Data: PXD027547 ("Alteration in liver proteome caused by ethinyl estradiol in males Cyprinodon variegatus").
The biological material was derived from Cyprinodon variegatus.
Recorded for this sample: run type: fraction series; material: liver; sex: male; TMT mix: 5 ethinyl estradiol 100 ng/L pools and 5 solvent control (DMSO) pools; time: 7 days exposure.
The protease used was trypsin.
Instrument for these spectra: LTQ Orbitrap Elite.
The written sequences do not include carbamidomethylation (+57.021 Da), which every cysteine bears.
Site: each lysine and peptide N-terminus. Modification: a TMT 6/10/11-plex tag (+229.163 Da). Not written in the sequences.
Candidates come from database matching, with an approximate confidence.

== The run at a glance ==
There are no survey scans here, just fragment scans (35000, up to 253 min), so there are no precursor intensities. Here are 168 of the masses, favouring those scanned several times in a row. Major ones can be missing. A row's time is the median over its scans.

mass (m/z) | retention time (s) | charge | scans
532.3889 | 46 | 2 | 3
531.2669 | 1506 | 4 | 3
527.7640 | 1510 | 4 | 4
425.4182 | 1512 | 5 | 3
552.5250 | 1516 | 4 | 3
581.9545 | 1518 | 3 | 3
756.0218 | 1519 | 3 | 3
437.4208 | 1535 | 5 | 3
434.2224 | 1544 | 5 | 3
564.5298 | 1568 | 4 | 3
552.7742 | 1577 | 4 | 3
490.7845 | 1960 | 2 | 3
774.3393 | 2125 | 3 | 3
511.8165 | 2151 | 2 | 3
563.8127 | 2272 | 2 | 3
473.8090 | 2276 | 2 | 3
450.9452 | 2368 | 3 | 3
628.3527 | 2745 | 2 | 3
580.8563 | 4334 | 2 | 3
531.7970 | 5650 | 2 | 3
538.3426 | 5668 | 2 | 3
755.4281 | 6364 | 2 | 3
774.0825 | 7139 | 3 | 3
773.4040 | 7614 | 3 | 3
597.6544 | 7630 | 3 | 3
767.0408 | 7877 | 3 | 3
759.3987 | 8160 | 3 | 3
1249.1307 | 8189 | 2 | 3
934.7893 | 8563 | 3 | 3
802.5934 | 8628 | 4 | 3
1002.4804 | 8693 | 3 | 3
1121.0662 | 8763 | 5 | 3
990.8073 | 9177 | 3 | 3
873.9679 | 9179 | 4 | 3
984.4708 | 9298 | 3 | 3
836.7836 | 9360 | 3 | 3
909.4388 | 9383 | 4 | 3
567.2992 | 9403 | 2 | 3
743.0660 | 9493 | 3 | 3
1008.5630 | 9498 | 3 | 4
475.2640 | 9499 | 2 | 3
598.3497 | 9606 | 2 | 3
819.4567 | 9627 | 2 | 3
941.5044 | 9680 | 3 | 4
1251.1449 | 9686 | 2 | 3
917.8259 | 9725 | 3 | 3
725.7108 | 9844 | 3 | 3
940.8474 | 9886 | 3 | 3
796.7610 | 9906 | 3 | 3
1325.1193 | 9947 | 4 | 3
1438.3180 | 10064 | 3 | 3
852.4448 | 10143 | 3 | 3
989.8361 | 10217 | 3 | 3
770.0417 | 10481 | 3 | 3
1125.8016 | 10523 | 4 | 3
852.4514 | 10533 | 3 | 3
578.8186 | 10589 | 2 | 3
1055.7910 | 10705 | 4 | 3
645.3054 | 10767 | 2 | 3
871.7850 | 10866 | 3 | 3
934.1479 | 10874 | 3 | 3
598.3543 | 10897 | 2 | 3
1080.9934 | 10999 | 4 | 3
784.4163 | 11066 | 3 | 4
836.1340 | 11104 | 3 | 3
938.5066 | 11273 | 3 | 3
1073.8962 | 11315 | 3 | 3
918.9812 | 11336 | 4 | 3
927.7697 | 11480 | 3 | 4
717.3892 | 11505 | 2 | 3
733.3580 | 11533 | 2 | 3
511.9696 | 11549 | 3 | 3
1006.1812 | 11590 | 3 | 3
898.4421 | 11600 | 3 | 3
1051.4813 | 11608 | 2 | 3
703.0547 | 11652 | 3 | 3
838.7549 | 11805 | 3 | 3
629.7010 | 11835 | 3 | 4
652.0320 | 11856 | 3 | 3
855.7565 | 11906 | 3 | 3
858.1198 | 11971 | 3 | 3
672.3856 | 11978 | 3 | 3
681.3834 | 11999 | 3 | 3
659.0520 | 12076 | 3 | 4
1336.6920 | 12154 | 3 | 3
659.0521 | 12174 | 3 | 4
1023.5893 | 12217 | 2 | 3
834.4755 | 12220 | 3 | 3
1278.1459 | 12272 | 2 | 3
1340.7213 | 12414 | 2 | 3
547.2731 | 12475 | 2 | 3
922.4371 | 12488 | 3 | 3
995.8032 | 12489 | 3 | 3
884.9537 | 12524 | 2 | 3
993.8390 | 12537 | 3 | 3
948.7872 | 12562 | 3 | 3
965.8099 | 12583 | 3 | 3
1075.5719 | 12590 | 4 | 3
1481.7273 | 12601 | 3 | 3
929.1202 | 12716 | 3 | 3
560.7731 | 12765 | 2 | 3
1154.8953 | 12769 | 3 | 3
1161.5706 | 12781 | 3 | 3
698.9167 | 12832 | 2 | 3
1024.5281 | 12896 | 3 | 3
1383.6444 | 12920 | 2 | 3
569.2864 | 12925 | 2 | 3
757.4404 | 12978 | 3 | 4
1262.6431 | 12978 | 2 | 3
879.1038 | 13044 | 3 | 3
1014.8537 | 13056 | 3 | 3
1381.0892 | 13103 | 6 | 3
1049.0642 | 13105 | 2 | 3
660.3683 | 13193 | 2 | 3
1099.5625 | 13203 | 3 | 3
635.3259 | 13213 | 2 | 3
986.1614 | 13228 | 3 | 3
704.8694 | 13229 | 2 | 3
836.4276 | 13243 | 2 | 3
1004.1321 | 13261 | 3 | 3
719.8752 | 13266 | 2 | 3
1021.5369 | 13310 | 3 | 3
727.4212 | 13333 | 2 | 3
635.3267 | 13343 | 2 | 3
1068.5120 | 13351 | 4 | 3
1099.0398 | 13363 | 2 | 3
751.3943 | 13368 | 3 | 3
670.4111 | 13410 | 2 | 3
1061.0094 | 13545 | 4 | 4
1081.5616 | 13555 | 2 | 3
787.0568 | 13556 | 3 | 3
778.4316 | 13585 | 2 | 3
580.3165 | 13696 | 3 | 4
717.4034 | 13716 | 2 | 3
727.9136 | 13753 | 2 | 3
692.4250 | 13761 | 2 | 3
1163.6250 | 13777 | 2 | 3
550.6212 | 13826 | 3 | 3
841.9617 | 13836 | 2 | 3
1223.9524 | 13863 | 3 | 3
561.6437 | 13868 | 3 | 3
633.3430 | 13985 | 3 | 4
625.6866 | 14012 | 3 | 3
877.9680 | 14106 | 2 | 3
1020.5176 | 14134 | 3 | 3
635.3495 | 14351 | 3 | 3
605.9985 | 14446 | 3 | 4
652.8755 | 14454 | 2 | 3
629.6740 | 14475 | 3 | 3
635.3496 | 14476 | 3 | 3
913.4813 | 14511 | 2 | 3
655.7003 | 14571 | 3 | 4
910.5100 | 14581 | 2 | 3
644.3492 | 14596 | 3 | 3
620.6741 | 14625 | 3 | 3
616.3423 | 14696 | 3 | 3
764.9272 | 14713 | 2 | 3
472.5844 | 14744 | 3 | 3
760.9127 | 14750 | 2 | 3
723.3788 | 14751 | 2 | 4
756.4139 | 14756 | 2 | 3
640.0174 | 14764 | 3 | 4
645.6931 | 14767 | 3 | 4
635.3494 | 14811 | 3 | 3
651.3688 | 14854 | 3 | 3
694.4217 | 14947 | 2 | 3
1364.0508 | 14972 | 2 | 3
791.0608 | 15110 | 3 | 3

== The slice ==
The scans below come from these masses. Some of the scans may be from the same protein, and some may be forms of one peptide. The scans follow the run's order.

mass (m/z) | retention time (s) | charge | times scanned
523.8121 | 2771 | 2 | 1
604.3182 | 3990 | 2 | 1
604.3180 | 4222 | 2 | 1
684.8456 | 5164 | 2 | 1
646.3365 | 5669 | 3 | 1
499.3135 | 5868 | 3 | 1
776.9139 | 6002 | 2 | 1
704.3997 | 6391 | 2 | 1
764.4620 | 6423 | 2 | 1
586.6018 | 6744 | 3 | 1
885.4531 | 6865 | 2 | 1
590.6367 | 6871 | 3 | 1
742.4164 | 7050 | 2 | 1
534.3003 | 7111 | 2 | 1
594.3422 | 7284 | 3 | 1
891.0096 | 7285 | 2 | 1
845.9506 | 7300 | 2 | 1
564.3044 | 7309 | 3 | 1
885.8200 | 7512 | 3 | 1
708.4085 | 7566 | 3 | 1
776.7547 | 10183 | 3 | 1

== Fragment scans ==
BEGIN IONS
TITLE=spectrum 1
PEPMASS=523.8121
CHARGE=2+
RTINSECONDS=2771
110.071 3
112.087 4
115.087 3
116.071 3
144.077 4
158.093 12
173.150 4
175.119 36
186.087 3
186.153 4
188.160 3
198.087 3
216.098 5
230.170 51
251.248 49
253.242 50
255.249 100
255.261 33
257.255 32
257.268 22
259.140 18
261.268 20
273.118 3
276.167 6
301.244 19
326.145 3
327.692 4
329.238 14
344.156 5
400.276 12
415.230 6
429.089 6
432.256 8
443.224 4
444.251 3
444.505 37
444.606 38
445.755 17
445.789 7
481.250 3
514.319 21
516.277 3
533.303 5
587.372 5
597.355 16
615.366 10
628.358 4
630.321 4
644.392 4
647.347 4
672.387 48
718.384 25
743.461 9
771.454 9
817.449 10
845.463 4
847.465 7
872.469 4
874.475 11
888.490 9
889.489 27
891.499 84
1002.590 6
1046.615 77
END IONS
Annotation: 175.119: y1, 276.167: y2, 432.256: y4, 533.303: y5, 647.347: y6, 718.384: y7, 329.238: b1, 400.276: b2, 514.319: b3, 615.366: b4, 672.387: b5, 771.454: b6, 158.093: y1-NH3, 259.140: y2-NH3, 415.230: y4-NH3, 516.277: y5-NH3, 630.321: y6-NH3, 597.355: b4-H2O, 301.244: a1, 587.372: a4, 644.392: a5, 743.461: a6, 1046.615: prec, 273.118: internal NTG, 344.156: internal ANTG, 112.087: imm(R-NH3), 230.170: cleaved tag
First choice: VANTGVTR, secure

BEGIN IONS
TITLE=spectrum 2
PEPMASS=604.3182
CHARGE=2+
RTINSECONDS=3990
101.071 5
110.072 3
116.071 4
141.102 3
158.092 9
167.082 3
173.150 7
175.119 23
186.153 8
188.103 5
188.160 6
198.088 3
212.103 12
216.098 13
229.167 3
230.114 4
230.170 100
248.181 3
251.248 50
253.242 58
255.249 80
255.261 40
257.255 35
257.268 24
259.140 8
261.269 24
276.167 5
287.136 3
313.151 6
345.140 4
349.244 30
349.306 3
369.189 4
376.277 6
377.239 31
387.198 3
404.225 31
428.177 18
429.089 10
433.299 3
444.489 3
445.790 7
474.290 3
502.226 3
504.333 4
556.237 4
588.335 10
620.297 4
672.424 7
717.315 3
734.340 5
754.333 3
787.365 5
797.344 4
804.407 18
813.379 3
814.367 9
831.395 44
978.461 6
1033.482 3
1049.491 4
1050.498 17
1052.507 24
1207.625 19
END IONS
Annotation: 175.119: y1, 276.167: y2, 404.225: y3, 620.297: y5, 734.340: y6, 831.395: y7, 377.239: b1, 474.290: b2, 588.335: b3, 804.407: b5, 158.092: y1-NH3, 259.140: y2-NH3, 387.198: y3-NH3, 502.226: y4-NH3, 717.315: y6-NH3, 813.379: y7-H2O, 814.367: y7-NH3, 349.244: a1, 1207.625: prec, 313.151: internal PNT, 345.140: internal TN[+0.9840]Q, 428.177: internal PNTN[+0.9840], 556.237: internal PNTN[+0.9840]Q, 101.071: imm(Q), 230.170: cleaved tag
First choice: FPNTN[+0.9840]QTR, secure

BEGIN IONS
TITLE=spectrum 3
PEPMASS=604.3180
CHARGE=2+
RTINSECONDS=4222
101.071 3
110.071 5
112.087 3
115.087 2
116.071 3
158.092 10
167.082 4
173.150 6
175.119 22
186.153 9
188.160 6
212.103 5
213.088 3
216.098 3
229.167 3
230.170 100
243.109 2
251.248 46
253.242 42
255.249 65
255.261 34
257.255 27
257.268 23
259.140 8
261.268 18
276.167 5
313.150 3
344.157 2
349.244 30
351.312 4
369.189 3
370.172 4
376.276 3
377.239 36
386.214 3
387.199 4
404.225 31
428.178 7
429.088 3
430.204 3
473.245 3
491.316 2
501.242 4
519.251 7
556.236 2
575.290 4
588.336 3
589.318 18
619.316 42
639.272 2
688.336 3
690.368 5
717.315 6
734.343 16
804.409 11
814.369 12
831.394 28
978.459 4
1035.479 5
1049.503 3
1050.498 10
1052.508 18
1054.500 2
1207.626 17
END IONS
Same precursor as scan 2, but 4 min later. A modification may sit on another residue here, which would move the fragments between the two sites. Recurring here: scan 2's b1, b5, y1, y2, y3, y6 and y7.
Annotation: 175.119: y1, 276.167: y2, 404.225: y3, 619.316: y5, 734.343: y6, 831.394: y7, 377.239: b1, 589.318: b3, 690.368: b4, 804.409: b5, 158.092: y1-NH3, 259.140: y2-NH3, 386.214: y3-H2O, 387.199: y3-NH3, 501.242: y4-NH3, 717.315: y6-NH3, 814.369: y7-NH3, 349.244: a1, 1207.626: prec, 344.157: internal TNQ, 428.178: internal PN[+0.9840]TN, 556.236: internal PN[+0.9840]TNQ, 101.071: imm(Q), 112.087: imm(R-NH3), 230.170: cleaved tag
First choice: FPN[+0.9840]TNQTR, secure

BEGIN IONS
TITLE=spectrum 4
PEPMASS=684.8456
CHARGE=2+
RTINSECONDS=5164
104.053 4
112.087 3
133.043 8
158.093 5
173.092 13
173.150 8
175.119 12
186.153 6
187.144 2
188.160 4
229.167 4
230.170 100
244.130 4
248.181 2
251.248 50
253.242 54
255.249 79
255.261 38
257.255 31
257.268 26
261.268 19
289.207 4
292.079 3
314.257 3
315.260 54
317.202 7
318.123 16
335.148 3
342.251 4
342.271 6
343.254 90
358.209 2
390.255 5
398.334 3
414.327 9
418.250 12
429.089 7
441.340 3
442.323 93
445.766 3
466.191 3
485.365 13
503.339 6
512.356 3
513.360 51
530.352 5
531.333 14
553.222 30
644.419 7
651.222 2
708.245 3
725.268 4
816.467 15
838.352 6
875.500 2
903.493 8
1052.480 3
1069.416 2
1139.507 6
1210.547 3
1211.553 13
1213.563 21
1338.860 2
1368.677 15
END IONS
Annotation: 175.119: y1, 335.148: y2, 466.191: y3, 553.222: y4, 725.268: y6, 838.352: y7, 1052.480: y9, 317.202: b1, 418.250: b2, 531.333: b3, 644.419: b4, 816.467: b6, 903.493: b7, 158.093: y1-NH3, 318.123: y2-NH3, 651.222: y5-NH3, 708.245: y6-NH3, 289.207: a1, 390.255: a2, 503.339: a3, 875.500: a7, 1368.677: prec, 104.053: imm(M), 112.087: imm(R-NH3), 133.043: imm(C(cam)), 230.170: cleaved tag
First choice: STIIGDSMCR, secure

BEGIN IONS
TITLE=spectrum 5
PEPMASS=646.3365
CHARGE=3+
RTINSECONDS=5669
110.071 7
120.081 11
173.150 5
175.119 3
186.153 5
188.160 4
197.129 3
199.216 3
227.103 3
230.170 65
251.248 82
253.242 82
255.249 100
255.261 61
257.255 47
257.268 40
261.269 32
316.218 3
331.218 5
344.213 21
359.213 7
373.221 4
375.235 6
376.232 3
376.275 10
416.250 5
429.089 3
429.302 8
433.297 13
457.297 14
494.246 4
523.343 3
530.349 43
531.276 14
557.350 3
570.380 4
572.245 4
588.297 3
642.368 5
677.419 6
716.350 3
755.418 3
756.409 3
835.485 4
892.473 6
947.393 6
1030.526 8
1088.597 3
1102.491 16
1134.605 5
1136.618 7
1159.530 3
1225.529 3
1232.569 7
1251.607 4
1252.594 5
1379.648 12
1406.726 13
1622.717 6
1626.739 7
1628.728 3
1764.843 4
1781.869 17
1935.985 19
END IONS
Annotation: 376.275: y1, 433.297: y2, 530.349: y3, 677.419: y4, 835.485: y6, 1406.726: y11, 416.250: b1, 531.276: b2, 588.297: b3, 716.350: b4, 494.246: b6++, 1159.530: b8, 120.081: imm(F), 230.170: cleaved tag
First choice: WDGQRDDGTFPGK, secure

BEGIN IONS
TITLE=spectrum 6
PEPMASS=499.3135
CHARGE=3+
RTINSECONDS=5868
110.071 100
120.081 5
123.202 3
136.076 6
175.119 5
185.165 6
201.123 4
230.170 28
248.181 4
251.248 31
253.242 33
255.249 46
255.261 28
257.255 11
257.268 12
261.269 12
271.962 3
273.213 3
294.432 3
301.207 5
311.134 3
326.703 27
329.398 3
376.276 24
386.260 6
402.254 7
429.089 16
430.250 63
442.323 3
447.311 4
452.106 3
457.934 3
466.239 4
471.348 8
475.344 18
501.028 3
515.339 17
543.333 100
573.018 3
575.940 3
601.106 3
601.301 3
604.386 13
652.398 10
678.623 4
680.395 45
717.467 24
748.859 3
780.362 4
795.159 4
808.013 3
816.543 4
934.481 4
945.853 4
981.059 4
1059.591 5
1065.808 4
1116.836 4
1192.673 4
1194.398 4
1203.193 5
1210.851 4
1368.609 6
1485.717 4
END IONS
Annotation: 376.276: y1, 475.344: y2, 604.386: y3, 717.467: y4, 816.543: y5, 301.207: b1, 430.250: b2, 543.333: b3, 680.395: b4, 273.213: a1, 402.254: a2, 515.339: a3, 652.398: a4, 110.071: imm(H), 230.170: cleaved tag
First choice: AELHVLEVK, secure

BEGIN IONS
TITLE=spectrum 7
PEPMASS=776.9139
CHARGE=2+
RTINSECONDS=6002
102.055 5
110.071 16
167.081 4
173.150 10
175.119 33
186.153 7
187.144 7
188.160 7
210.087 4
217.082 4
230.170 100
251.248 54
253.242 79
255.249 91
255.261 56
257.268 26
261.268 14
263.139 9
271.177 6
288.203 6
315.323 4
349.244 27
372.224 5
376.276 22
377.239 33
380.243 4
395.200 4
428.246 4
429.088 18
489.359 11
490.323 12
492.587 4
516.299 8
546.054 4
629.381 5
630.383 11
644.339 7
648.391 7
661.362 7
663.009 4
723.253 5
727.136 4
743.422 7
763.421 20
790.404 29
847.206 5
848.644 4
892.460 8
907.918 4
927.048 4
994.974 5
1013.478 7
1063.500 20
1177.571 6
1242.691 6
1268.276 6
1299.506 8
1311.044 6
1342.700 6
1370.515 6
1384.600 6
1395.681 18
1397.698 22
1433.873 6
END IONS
Annotation: 175.119: y1, 288.203: y2, 661.362: y6, 790.404: y7, 1063.500: y10, 377.239: b1, 490.323: b2, 648.391: b4, 763.421: b5, 892.460: b6, 271.177: y2-NH3, 372.224: y3-NH3, 644.339: y6-NH3, 630.383: b4-H2O, 349.244: a1, 102.055: imm(E), 230.170: cleaved tag
First choice: FIGTDENGTTLR, probable

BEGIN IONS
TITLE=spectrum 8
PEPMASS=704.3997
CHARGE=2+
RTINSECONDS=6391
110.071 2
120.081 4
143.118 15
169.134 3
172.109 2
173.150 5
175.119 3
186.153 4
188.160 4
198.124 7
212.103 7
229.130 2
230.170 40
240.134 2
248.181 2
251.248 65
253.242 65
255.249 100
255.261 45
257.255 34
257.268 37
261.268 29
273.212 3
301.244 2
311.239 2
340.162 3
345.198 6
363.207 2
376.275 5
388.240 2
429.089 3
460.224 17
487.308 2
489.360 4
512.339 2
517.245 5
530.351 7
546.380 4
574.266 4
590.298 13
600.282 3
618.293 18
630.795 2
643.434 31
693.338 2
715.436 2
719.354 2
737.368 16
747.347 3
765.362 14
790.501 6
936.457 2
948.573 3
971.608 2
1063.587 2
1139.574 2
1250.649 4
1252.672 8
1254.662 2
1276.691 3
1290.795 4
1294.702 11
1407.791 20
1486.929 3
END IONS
Annotation: 489.360: y2, 546.380: y3, 643.434: y4, 790.501: y5, 948.573: y7, 345.198: b1, 460.224: b2, 517.245: b3, 618.293: b4, 765.362: b5, 1276.691: b8, 600.282: b4-H2O, 747.347: b5-H2O, 590.298: a4, 737.368: a5, 1407.791: prec, 120.081: imm(F), 230.170: cleaved tag
First choice: DDGTFPGKI, secure

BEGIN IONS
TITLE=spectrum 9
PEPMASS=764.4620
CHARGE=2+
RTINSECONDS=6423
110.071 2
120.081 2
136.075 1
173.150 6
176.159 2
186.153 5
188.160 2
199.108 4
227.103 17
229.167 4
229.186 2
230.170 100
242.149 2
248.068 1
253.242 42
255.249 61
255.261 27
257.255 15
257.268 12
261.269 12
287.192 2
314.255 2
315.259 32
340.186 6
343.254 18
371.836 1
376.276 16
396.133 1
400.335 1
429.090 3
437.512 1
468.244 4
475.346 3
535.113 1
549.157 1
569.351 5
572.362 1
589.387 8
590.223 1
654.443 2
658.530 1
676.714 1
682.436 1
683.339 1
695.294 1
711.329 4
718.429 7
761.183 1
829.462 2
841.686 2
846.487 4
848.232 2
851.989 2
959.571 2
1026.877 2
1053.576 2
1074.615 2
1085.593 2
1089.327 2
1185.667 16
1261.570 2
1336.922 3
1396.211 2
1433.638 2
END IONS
Annotation: 376.276: y1, 475.346: y2, 589.387: y3, 718.429: y4, 846.487: y5, 959.571: y6, 1185.667: y8, 343.254: b1, 569.351: b3, 682.436: b4, 1053.576: b7, 572.362: y3-NH3, 829.462: y5-NH3, 315.259: a1, 654.443: a4, 340.186: internal PEI, 468.244: internal PEIQ, 711.329: internal PEIQEN, 230.170: cleaved tag
First choice: IPEIQENVK, secure

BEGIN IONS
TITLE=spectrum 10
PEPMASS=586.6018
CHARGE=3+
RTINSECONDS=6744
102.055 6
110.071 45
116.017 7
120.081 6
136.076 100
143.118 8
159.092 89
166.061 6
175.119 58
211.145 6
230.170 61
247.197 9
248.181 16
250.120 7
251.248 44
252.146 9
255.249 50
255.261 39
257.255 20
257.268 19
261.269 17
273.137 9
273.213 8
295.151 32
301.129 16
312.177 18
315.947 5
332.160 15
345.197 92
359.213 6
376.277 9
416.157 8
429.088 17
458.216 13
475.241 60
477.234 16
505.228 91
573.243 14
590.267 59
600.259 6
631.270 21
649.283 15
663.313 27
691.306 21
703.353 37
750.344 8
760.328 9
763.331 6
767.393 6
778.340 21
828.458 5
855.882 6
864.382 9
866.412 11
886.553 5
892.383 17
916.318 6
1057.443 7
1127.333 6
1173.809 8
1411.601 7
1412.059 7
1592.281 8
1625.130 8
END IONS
Annotation: 175.119: y1, 312.177: y2, 475.241: y3, 590.267: y4, 703.353: y5, 866.412: y6, 345.197: b1, 505.228: b2, 691.306: b3, 778.340: b4, 892.383: b5, 295.151: y2-NH3, 458.216: y3-NH3, 573.243: y4-NH3, 760.328: b4-H2O, 477.234: a2, 663.313: a3, 750.344: a4, 864.382: a5, 273.137: internal YH-CO, 301.129: internal YH, 416.157: internal DYH, 110.071: imm(H), 136.076: imm(Y), 159.092: imm(W), 230.170: cleaved tag
First choice: N[+0.9840]CWSNYLDYHR, secure

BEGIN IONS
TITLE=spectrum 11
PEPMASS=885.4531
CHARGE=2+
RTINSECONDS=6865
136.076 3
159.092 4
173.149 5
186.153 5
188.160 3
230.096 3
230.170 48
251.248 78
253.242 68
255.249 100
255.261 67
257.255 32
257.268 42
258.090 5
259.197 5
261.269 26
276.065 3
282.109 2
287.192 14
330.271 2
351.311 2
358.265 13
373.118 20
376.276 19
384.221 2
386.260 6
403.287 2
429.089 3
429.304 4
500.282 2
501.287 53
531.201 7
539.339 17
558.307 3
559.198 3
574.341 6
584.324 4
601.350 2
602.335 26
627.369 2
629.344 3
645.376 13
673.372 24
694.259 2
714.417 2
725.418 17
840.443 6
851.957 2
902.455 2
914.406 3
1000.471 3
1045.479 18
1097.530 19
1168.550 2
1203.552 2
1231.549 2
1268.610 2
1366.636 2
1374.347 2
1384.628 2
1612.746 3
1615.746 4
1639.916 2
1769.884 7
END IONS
Annotation: 376.276: y1, 539.339: y2, 725.418: y3, 840.443: y4, 1000.471: y5, 1097.530: y6, 1384.628: y9, 287.192: b1, 386.260: b2, 501.287: b3, 602.335: b4, 673.372: b5, 1045.479: b8, 1231.549: b9, 1366.636: y9-H2O, 584.324: b4-H2O, 259.197: a1, 358.265: a2, 574.341: a4, 645.376: a5, 1769.884: prec, 373.118: internal PCD, 559.198: internal PCDW, 136.076: imm(Y), 159.092: imm(W), 230.170: cleaved tag
First choice: GVDTAPCDWYK, secure

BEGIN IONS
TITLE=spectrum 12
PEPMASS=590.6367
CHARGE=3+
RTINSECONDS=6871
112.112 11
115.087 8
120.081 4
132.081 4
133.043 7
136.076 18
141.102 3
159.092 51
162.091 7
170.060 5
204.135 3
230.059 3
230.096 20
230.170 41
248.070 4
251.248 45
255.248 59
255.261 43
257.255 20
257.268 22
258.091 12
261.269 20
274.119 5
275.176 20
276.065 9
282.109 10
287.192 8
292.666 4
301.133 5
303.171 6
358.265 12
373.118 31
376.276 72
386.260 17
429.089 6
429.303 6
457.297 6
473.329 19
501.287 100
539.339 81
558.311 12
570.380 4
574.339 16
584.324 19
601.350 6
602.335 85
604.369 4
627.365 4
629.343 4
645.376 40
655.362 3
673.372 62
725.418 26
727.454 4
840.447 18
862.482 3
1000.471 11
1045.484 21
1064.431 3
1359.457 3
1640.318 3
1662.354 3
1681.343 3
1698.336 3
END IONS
Same neutral mass as scan 11, in a different charge state and at about the same time. Recurring here: that scan's b4, b5, b8, y1, y2, y3, y4 and y5.
Annotation: 376.276: y1, 539.339: y2, 725.418: y3, 840.447: y4, 1000.471: y5, 287.192: b1, 386.260: b2, 501.287: b3, 602.335: b4, 673.372: b5, 1045.484: b8, 584.324: b4-H2O, 655.362: b5-H2O, 358.265: a2, 574.339: a4, 645.376: a5, 230.096: internal PC-CO, 248.070: internal CD-CO, 258.091: internal PC, 276.065: internal CD, 373.118: internal PCD, 133.043: imm(C(cam)), 136.076: imm(Y), 159.092: imm(W), 230.170: cleaved tag
First choice: GVDTAPCDWYK, secure

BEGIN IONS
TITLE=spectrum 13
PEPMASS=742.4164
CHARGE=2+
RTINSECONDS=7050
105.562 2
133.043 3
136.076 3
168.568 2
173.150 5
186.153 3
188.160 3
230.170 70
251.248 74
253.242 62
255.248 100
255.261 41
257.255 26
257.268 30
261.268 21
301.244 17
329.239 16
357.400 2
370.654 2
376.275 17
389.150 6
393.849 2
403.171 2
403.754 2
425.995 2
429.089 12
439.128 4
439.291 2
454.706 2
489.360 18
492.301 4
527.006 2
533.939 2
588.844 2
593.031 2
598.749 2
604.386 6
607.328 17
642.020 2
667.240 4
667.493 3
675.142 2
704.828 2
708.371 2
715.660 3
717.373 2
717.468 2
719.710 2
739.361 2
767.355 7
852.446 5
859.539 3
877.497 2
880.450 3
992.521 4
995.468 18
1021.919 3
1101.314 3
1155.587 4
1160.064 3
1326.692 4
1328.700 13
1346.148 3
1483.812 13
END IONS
Annotation: 376.275: y1, 489.360: y2, 604.386: y3, 717.468: y4, 877.497: y5, 992.521: y6, 1155.587: y7, 329.239: b1, 492.301: b2, 607.328: b3, 767.355: b4, 880.450: b5, 995.468: b6, 301.244: a1, 739.361: a4, 852.446: a5, 1483.812: prec, 133.043: imm(C(cam)), 136.076: imm(Y), 230.170: cleaved tag
First choice: VYDCLDIK, secure

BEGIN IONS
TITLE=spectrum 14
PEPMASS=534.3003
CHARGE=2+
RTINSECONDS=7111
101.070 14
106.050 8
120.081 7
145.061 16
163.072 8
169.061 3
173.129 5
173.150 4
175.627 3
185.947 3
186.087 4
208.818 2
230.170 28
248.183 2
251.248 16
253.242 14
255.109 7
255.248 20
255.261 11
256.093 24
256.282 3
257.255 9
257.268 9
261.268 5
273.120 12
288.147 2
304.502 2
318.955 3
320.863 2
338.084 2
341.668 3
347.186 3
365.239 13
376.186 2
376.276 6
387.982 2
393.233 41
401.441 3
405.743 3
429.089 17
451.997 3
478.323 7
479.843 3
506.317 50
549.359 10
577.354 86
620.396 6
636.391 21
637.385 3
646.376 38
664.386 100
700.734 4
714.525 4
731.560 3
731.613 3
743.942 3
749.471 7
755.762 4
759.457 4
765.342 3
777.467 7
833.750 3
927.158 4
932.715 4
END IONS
Annotation: 106.050: y1, 163.072: y2, 393.233: b1, 506.317: b2, 577.354: b3, 664.386: b4, 777.467: b5, 145.061: y2-H2O, 273.120: y3-H2O, 646.376: b4-H2O, 759.457: b5-H2O, 365.239: a1, 478.323: a2, 549.359: a3, 636.391: a4, 749.471: a5, 186.087: internal QG, 101.070: imm(Q), 230.170: cleaved tag
First choice: YLASLQGS, secure

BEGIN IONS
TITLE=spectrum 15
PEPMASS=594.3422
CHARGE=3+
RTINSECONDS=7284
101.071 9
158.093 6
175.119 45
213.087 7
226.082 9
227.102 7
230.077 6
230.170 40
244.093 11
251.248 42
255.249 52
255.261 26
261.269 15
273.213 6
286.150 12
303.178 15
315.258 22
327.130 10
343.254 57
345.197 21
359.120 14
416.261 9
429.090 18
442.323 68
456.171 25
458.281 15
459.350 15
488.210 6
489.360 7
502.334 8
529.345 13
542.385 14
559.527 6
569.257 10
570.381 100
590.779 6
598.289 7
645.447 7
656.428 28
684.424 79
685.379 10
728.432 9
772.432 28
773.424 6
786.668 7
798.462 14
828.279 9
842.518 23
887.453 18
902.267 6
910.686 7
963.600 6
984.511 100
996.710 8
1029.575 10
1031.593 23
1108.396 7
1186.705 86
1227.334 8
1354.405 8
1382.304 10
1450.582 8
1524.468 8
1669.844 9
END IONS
Annotation: 175.119: y1, 303.178: y2, 416.261: y3, 529.345: y4, 772.432: y6, 887.453: y7, 984.511: y8, 343.254: b1, 442.323: b2, 570.381: b3, 684.424: b4, 158.093: y1-NH3, 286.150: y2-NH3, 315.258: a1, 542.385: a3, 656.428: a4, 213.087: internal PD, 226.082: internal NE-H2O, 230.077: internal DN, 244.093: internal NE, 327.130: internal PDN, 359.120: internal DNE, 456.171: internal PDNE, 569.257: internal PDNEL, 101.071: imm(Q), 230.170: cleaved tag
First choice: IVQNLPDNELIQR, secure

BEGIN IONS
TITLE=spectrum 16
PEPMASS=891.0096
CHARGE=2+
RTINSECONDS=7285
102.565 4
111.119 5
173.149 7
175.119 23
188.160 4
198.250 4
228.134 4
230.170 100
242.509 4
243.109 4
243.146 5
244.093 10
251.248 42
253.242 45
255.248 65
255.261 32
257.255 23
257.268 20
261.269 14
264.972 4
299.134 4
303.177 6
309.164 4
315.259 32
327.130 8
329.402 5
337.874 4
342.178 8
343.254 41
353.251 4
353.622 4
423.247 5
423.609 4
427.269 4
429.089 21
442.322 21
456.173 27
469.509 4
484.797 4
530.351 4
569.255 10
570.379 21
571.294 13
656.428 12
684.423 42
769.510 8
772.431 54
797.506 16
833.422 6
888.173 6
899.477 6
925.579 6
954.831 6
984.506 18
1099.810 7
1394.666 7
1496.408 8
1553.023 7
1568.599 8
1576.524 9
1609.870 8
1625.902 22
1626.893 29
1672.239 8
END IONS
The same neutral mass as scan 15, at another charge and at about the same time. Recurring here: scan 15's b1, b2, b3, b4, y1, y2, y6 and y8.
Annotation: 175.119: y1, 303.177: y2, 772.431: y6, 984.506: y8, 343.254: b1, 442.322: b2, 570.379: b3, 684.423: b4, 797.506: b5, 315.259: a1, 656.428: a4, 769.510: a5, 327.130: internal PDN, 342.178: internal VQN, 456.173: internal PDNE, 569.255: internal PDNEL, 230.170: cleaved tag
First choice: IVQNLPDNELIQR, secure

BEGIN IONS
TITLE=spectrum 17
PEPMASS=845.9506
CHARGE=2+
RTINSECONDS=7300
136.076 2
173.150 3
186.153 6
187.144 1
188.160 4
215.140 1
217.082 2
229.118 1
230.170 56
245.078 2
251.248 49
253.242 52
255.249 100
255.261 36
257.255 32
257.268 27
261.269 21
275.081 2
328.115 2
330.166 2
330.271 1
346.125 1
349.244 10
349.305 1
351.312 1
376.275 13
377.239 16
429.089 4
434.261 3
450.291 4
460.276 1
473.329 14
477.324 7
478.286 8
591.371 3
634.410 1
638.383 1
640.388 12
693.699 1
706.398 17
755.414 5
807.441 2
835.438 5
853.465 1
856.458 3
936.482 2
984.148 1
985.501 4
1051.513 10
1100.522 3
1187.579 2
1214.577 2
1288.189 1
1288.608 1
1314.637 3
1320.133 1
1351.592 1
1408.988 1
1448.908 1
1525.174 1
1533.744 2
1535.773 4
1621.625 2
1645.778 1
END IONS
Annotation: 376.275: y1, 477.324: y2, 640.388: y3, 755.414: y4, 856.458: y5, 985.501: y6, 1100.522: y7, 377.239: b1, 478.286: b2, 591.371: b3, 706.398: b4, 835.438: b5, 936.482: b6, 1051.513: b7, 1214.577: b8, 460.276: b2-H2O, 349.244: a1, 450.291: a2, 807.441: a5, 328.115: internal DET-H2O, 330.166: internal TLD, 346.125: internal DET, 136.076: imm(Y), 230.170: cleaved tag
First choice: FTLDETDYTK, secure

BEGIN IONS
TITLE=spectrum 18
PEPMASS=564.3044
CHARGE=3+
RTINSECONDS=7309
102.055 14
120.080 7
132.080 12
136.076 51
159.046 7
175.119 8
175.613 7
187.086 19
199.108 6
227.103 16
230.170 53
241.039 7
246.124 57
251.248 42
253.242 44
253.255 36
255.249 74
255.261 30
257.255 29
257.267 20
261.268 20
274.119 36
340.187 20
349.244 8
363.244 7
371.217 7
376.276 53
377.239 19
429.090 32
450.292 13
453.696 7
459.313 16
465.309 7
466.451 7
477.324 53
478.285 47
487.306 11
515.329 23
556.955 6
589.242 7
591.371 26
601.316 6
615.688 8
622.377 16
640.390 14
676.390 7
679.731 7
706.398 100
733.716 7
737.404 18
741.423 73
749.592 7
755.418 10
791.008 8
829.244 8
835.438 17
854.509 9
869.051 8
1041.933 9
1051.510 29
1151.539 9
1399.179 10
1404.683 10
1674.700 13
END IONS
The same neutral mass as scan 17, at another charge and at about the same time. Recurring here: that scan's b3, b4, b5, b7, y1, y2, y3 and y4.
Annotation: 376.276: y1, 477.324: y2, 640.390: y3, 755.418: y4, 377.239: b1, 478.285: b2, 591.371: b3, 706.398: b4, 835.438: b5, 1051.510: b7, 459.313: y2-H2O, 622.377: y3-H2O, 737.404: y4-H2O, 349.244: a1, 450.292: a2, 102.055: imm(E), 120.080: imm(F), 136.076: imm(Y), 230.170: cleaved tag
First choice: FTLDETDYTK, secure

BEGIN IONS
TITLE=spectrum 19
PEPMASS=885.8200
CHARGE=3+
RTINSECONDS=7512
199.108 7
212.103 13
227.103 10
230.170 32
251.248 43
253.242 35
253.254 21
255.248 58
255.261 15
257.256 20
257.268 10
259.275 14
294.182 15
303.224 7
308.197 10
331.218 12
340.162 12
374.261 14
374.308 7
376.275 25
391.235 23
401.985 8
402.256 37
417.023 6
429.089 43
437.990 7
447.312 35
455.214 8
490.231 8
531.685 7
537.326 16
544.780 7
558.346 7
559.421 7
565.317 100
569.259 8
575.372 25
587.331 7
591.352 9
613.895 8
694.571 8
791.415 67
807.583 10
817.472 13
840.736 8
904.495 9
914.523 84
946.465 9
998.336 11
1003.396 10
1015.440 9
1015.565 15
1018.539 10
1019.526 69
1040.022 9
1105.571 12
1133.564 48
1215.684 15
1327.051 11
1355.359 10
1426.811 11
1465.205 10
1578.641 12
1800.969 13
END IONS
Annotation: 376.275: y1, 447.312: y2, 575.372: y3, 817.472: y5, 914.523: y6, 1015.565: y7, 1215.684: y9, 331.218: b1, 402.256: b2, 565.317: b3, 791.415: b5, 904.495: b6, 1019.526: b7, 1133.564: b8, 558.346: y3-NH3, 303.224: a1, 374.261: a2, 537.326: a3, 1105.571: a8, 199.108: internal TP, 212.103: internal NP, 227.103: internal PE, 308.197: internal PPL, 340.162: internal PNQ, 455.214: internal PELD, 569.259: internal PELDN, 230.170: cleaved tag
First choice: TAYPELDNPPLTVTPNQQAK, secure

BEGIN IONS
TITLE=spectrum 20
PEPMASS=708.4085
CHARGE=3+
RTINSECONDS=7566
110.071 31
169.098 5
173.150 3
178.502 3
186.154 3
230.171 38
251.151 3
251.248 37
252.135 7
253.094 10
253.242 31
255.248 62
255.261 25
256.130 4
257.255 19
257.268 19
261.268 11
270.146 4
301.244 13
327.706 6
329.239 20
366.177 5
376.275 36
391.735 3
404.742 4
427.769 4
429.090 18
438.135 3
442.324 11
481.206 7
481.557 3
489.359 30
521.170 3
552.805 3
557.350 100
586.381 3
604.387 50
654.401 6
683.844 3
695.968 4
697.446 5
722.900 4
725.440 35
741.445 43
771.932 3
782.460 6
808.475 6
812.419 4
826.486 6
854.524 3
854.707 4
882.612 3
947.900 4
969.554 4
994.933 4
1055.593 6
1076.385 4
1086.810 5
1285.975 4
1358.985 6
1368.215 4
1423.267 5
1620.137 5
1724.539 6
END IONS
Annotation: 376.275: y1, 489.359: y2, 604.387: y3, 741.445: y4, 854.524: y5, 427.769: y5++, 969.554: y6, 329.239: b1, 442.324: b2, 557.350: b3, 654.401: b4, 725.440: b5, 826.486: b6, 1055.593: b9, 586.381: y3-H2O, 808.475: b6-H2O, 301.244: a1, 697.446: a5, 169.098: internal PA, 251.151: internal LH, 252.135: internal PAT-H2O, 253.094: internal HD, 270.146: internal PAT, 366.177: internal DLH, 481.206: internal DLHD, 110.071: imm(H), 230.171: cleaved tag
First choice: VIDPATATGVDLHDIK, secure

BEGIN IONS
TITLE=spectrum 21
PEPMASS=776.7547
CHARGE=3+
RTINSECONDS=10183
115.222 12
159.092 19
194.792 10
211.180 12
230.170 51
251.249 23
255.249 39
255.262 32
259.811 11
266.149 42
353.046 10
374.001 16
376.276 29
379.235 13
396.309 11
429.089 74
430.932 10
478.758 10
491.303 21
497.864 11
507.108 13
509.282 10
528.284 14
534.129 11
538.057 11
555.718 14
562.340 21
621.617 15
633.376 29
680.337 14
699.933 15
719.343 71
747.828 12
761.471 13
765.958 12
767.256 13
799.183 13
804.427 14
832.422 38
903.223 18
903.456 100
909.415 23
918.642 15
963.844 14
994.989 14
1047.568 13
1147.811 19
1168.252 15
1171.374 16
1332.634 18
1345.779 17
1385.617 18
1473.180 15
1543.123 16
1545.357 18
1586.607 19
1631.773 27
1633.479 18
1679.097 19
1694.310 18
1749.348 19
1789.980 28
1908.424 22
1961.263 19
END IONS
Annotation: 376.276: y1, 491.303: y2, 562.340: y3, 633.376: y4, 1047.568: y7, 719.343: b5, 832.422: b6, 903.456: b7, 804.427: a6, 266.149: internal APP, 379.235: internal LAPP, 528.284: internal LWDL, 680.337: internal PPALWD, 159.092: imm(W), 230.170: cleaved tag
First choice: ESDTGLAPPALWDLAADK, probable

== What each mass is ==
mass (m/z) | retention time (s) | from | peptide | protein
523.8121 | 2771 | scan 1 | VANTGVTR | T-complex protein 1 subunit delta (A0A3Q2D650)
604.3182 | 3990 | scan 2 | FPNTN[+0.9840]QTR | Cytochrome c oxidase subunit (A0A3Q2DLF7)
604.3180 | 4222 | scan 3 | FPN[+0.9840]TNQTR | Cytochrome c oxidase subunit (A0A3Q2DLF7)
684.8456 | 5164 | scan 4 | STIIGDSMCR | Arginine--tRNA ligase, cytoplasmic (A0A3Q2DE16)
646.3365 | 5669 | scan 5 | WDGQRDDGTFPGK | Cytochrome c oxidase subunit (A0A3Q2DLF7)
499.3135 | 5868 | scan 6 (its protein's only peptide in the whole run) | AELHVLEVK | Utrophin (A0A3Q2DWD5) (rests on one peptide)
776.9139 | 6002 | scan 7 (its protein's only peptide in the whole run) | FIGTDENGTTLR | Si:dkey-10o6.2 (A0A3Q2D302) (rests on one peptide)
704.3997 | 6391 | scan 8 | DDGTFPGKI | Cytochrome c oxidase subunit (A0A3Q2DLF7)
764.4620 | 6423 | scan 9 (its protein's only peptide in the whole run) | IPEIQENVK | Inter-alpha-trypsin inhibitor heavy chain H3 (A0A3Q2E4T2) (rests on one peptide)
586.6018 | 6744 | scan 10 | N[+0.9840]CWSNYLDYHR | Cytochrome c oxidase subunit (A0A3Q2DLF7)
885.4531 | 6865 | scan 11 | GVDTAPCDWYK | Cytochrome c oxidase subunit (A0A3Q2DLF7)
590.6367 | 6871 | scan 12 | GVDTAPCDWYK | Cytochrome c oxidase subunit (A0A3Q2DLF7)
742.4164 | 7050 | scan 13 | VYDCLDIK | Arginine--tRNA ligase, cytoplasmic (A0A3Q2DE16)
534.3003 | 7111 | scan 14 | YLASLQGS | ADI1
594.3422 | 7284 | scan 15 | IVQNLPDNELIQR | Arginine--tRNA ligase, cytoplasmic (A0A3Q2DE16)
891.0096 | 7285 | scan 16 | IVQNLPDNELIQR | Arginine--tRNA ligase, cytoplasmic (A0A3Q2DE16)
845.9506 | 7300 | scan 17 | FTLDETDYTK | ADI1
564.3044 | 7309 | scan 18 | FTLDETDYTK | ADI1
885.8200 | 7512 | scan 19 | TAYPELDNPPLTVTPNQQAK | Arginine--tRNA ligase, cytoplasmic (A0A3Q2DE16)
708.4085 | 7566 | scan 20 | VIDPATATGVDLHDIK | T-complex protein 1 subunit delta (A0A3Q2D650)
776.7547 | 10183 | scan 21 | ESDTGLAPPALWDLAADK | 26S proteasome regulatory subunit 7 (A0A3Q2G8X1)

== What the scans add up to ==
- Scans 1 and 20: 2 peptides of T-complex protein 1 subunit delta (A0A3Q2D650). These scans cover residues 187-202 and 226-233 of its 532 residues.
- Scans 2, 3, 5, 8, 10, 11 and 12: 5 peptides of Cytochrome c oxidase subunit (A0A3Q2DLF7). These scans cover residues 21-39, 48-58 and 73-86 of its 86 residues.
- Scans 4, 13, 15, 16 and 19: 4 peptides of Arginine--tRNA ligase, cytoplasmic (A0A3Q2DE16). These scans cover residues 90-109, 141-153, 214-223 and 322-329 of its 660 residues.
- Scans 14, 17 and 18: 2 peptides of Acireductone dioxygenase (ADI1, A0A3Q2DVN2). These scans cover residues 136-145 and 172-179 of its 179 residues.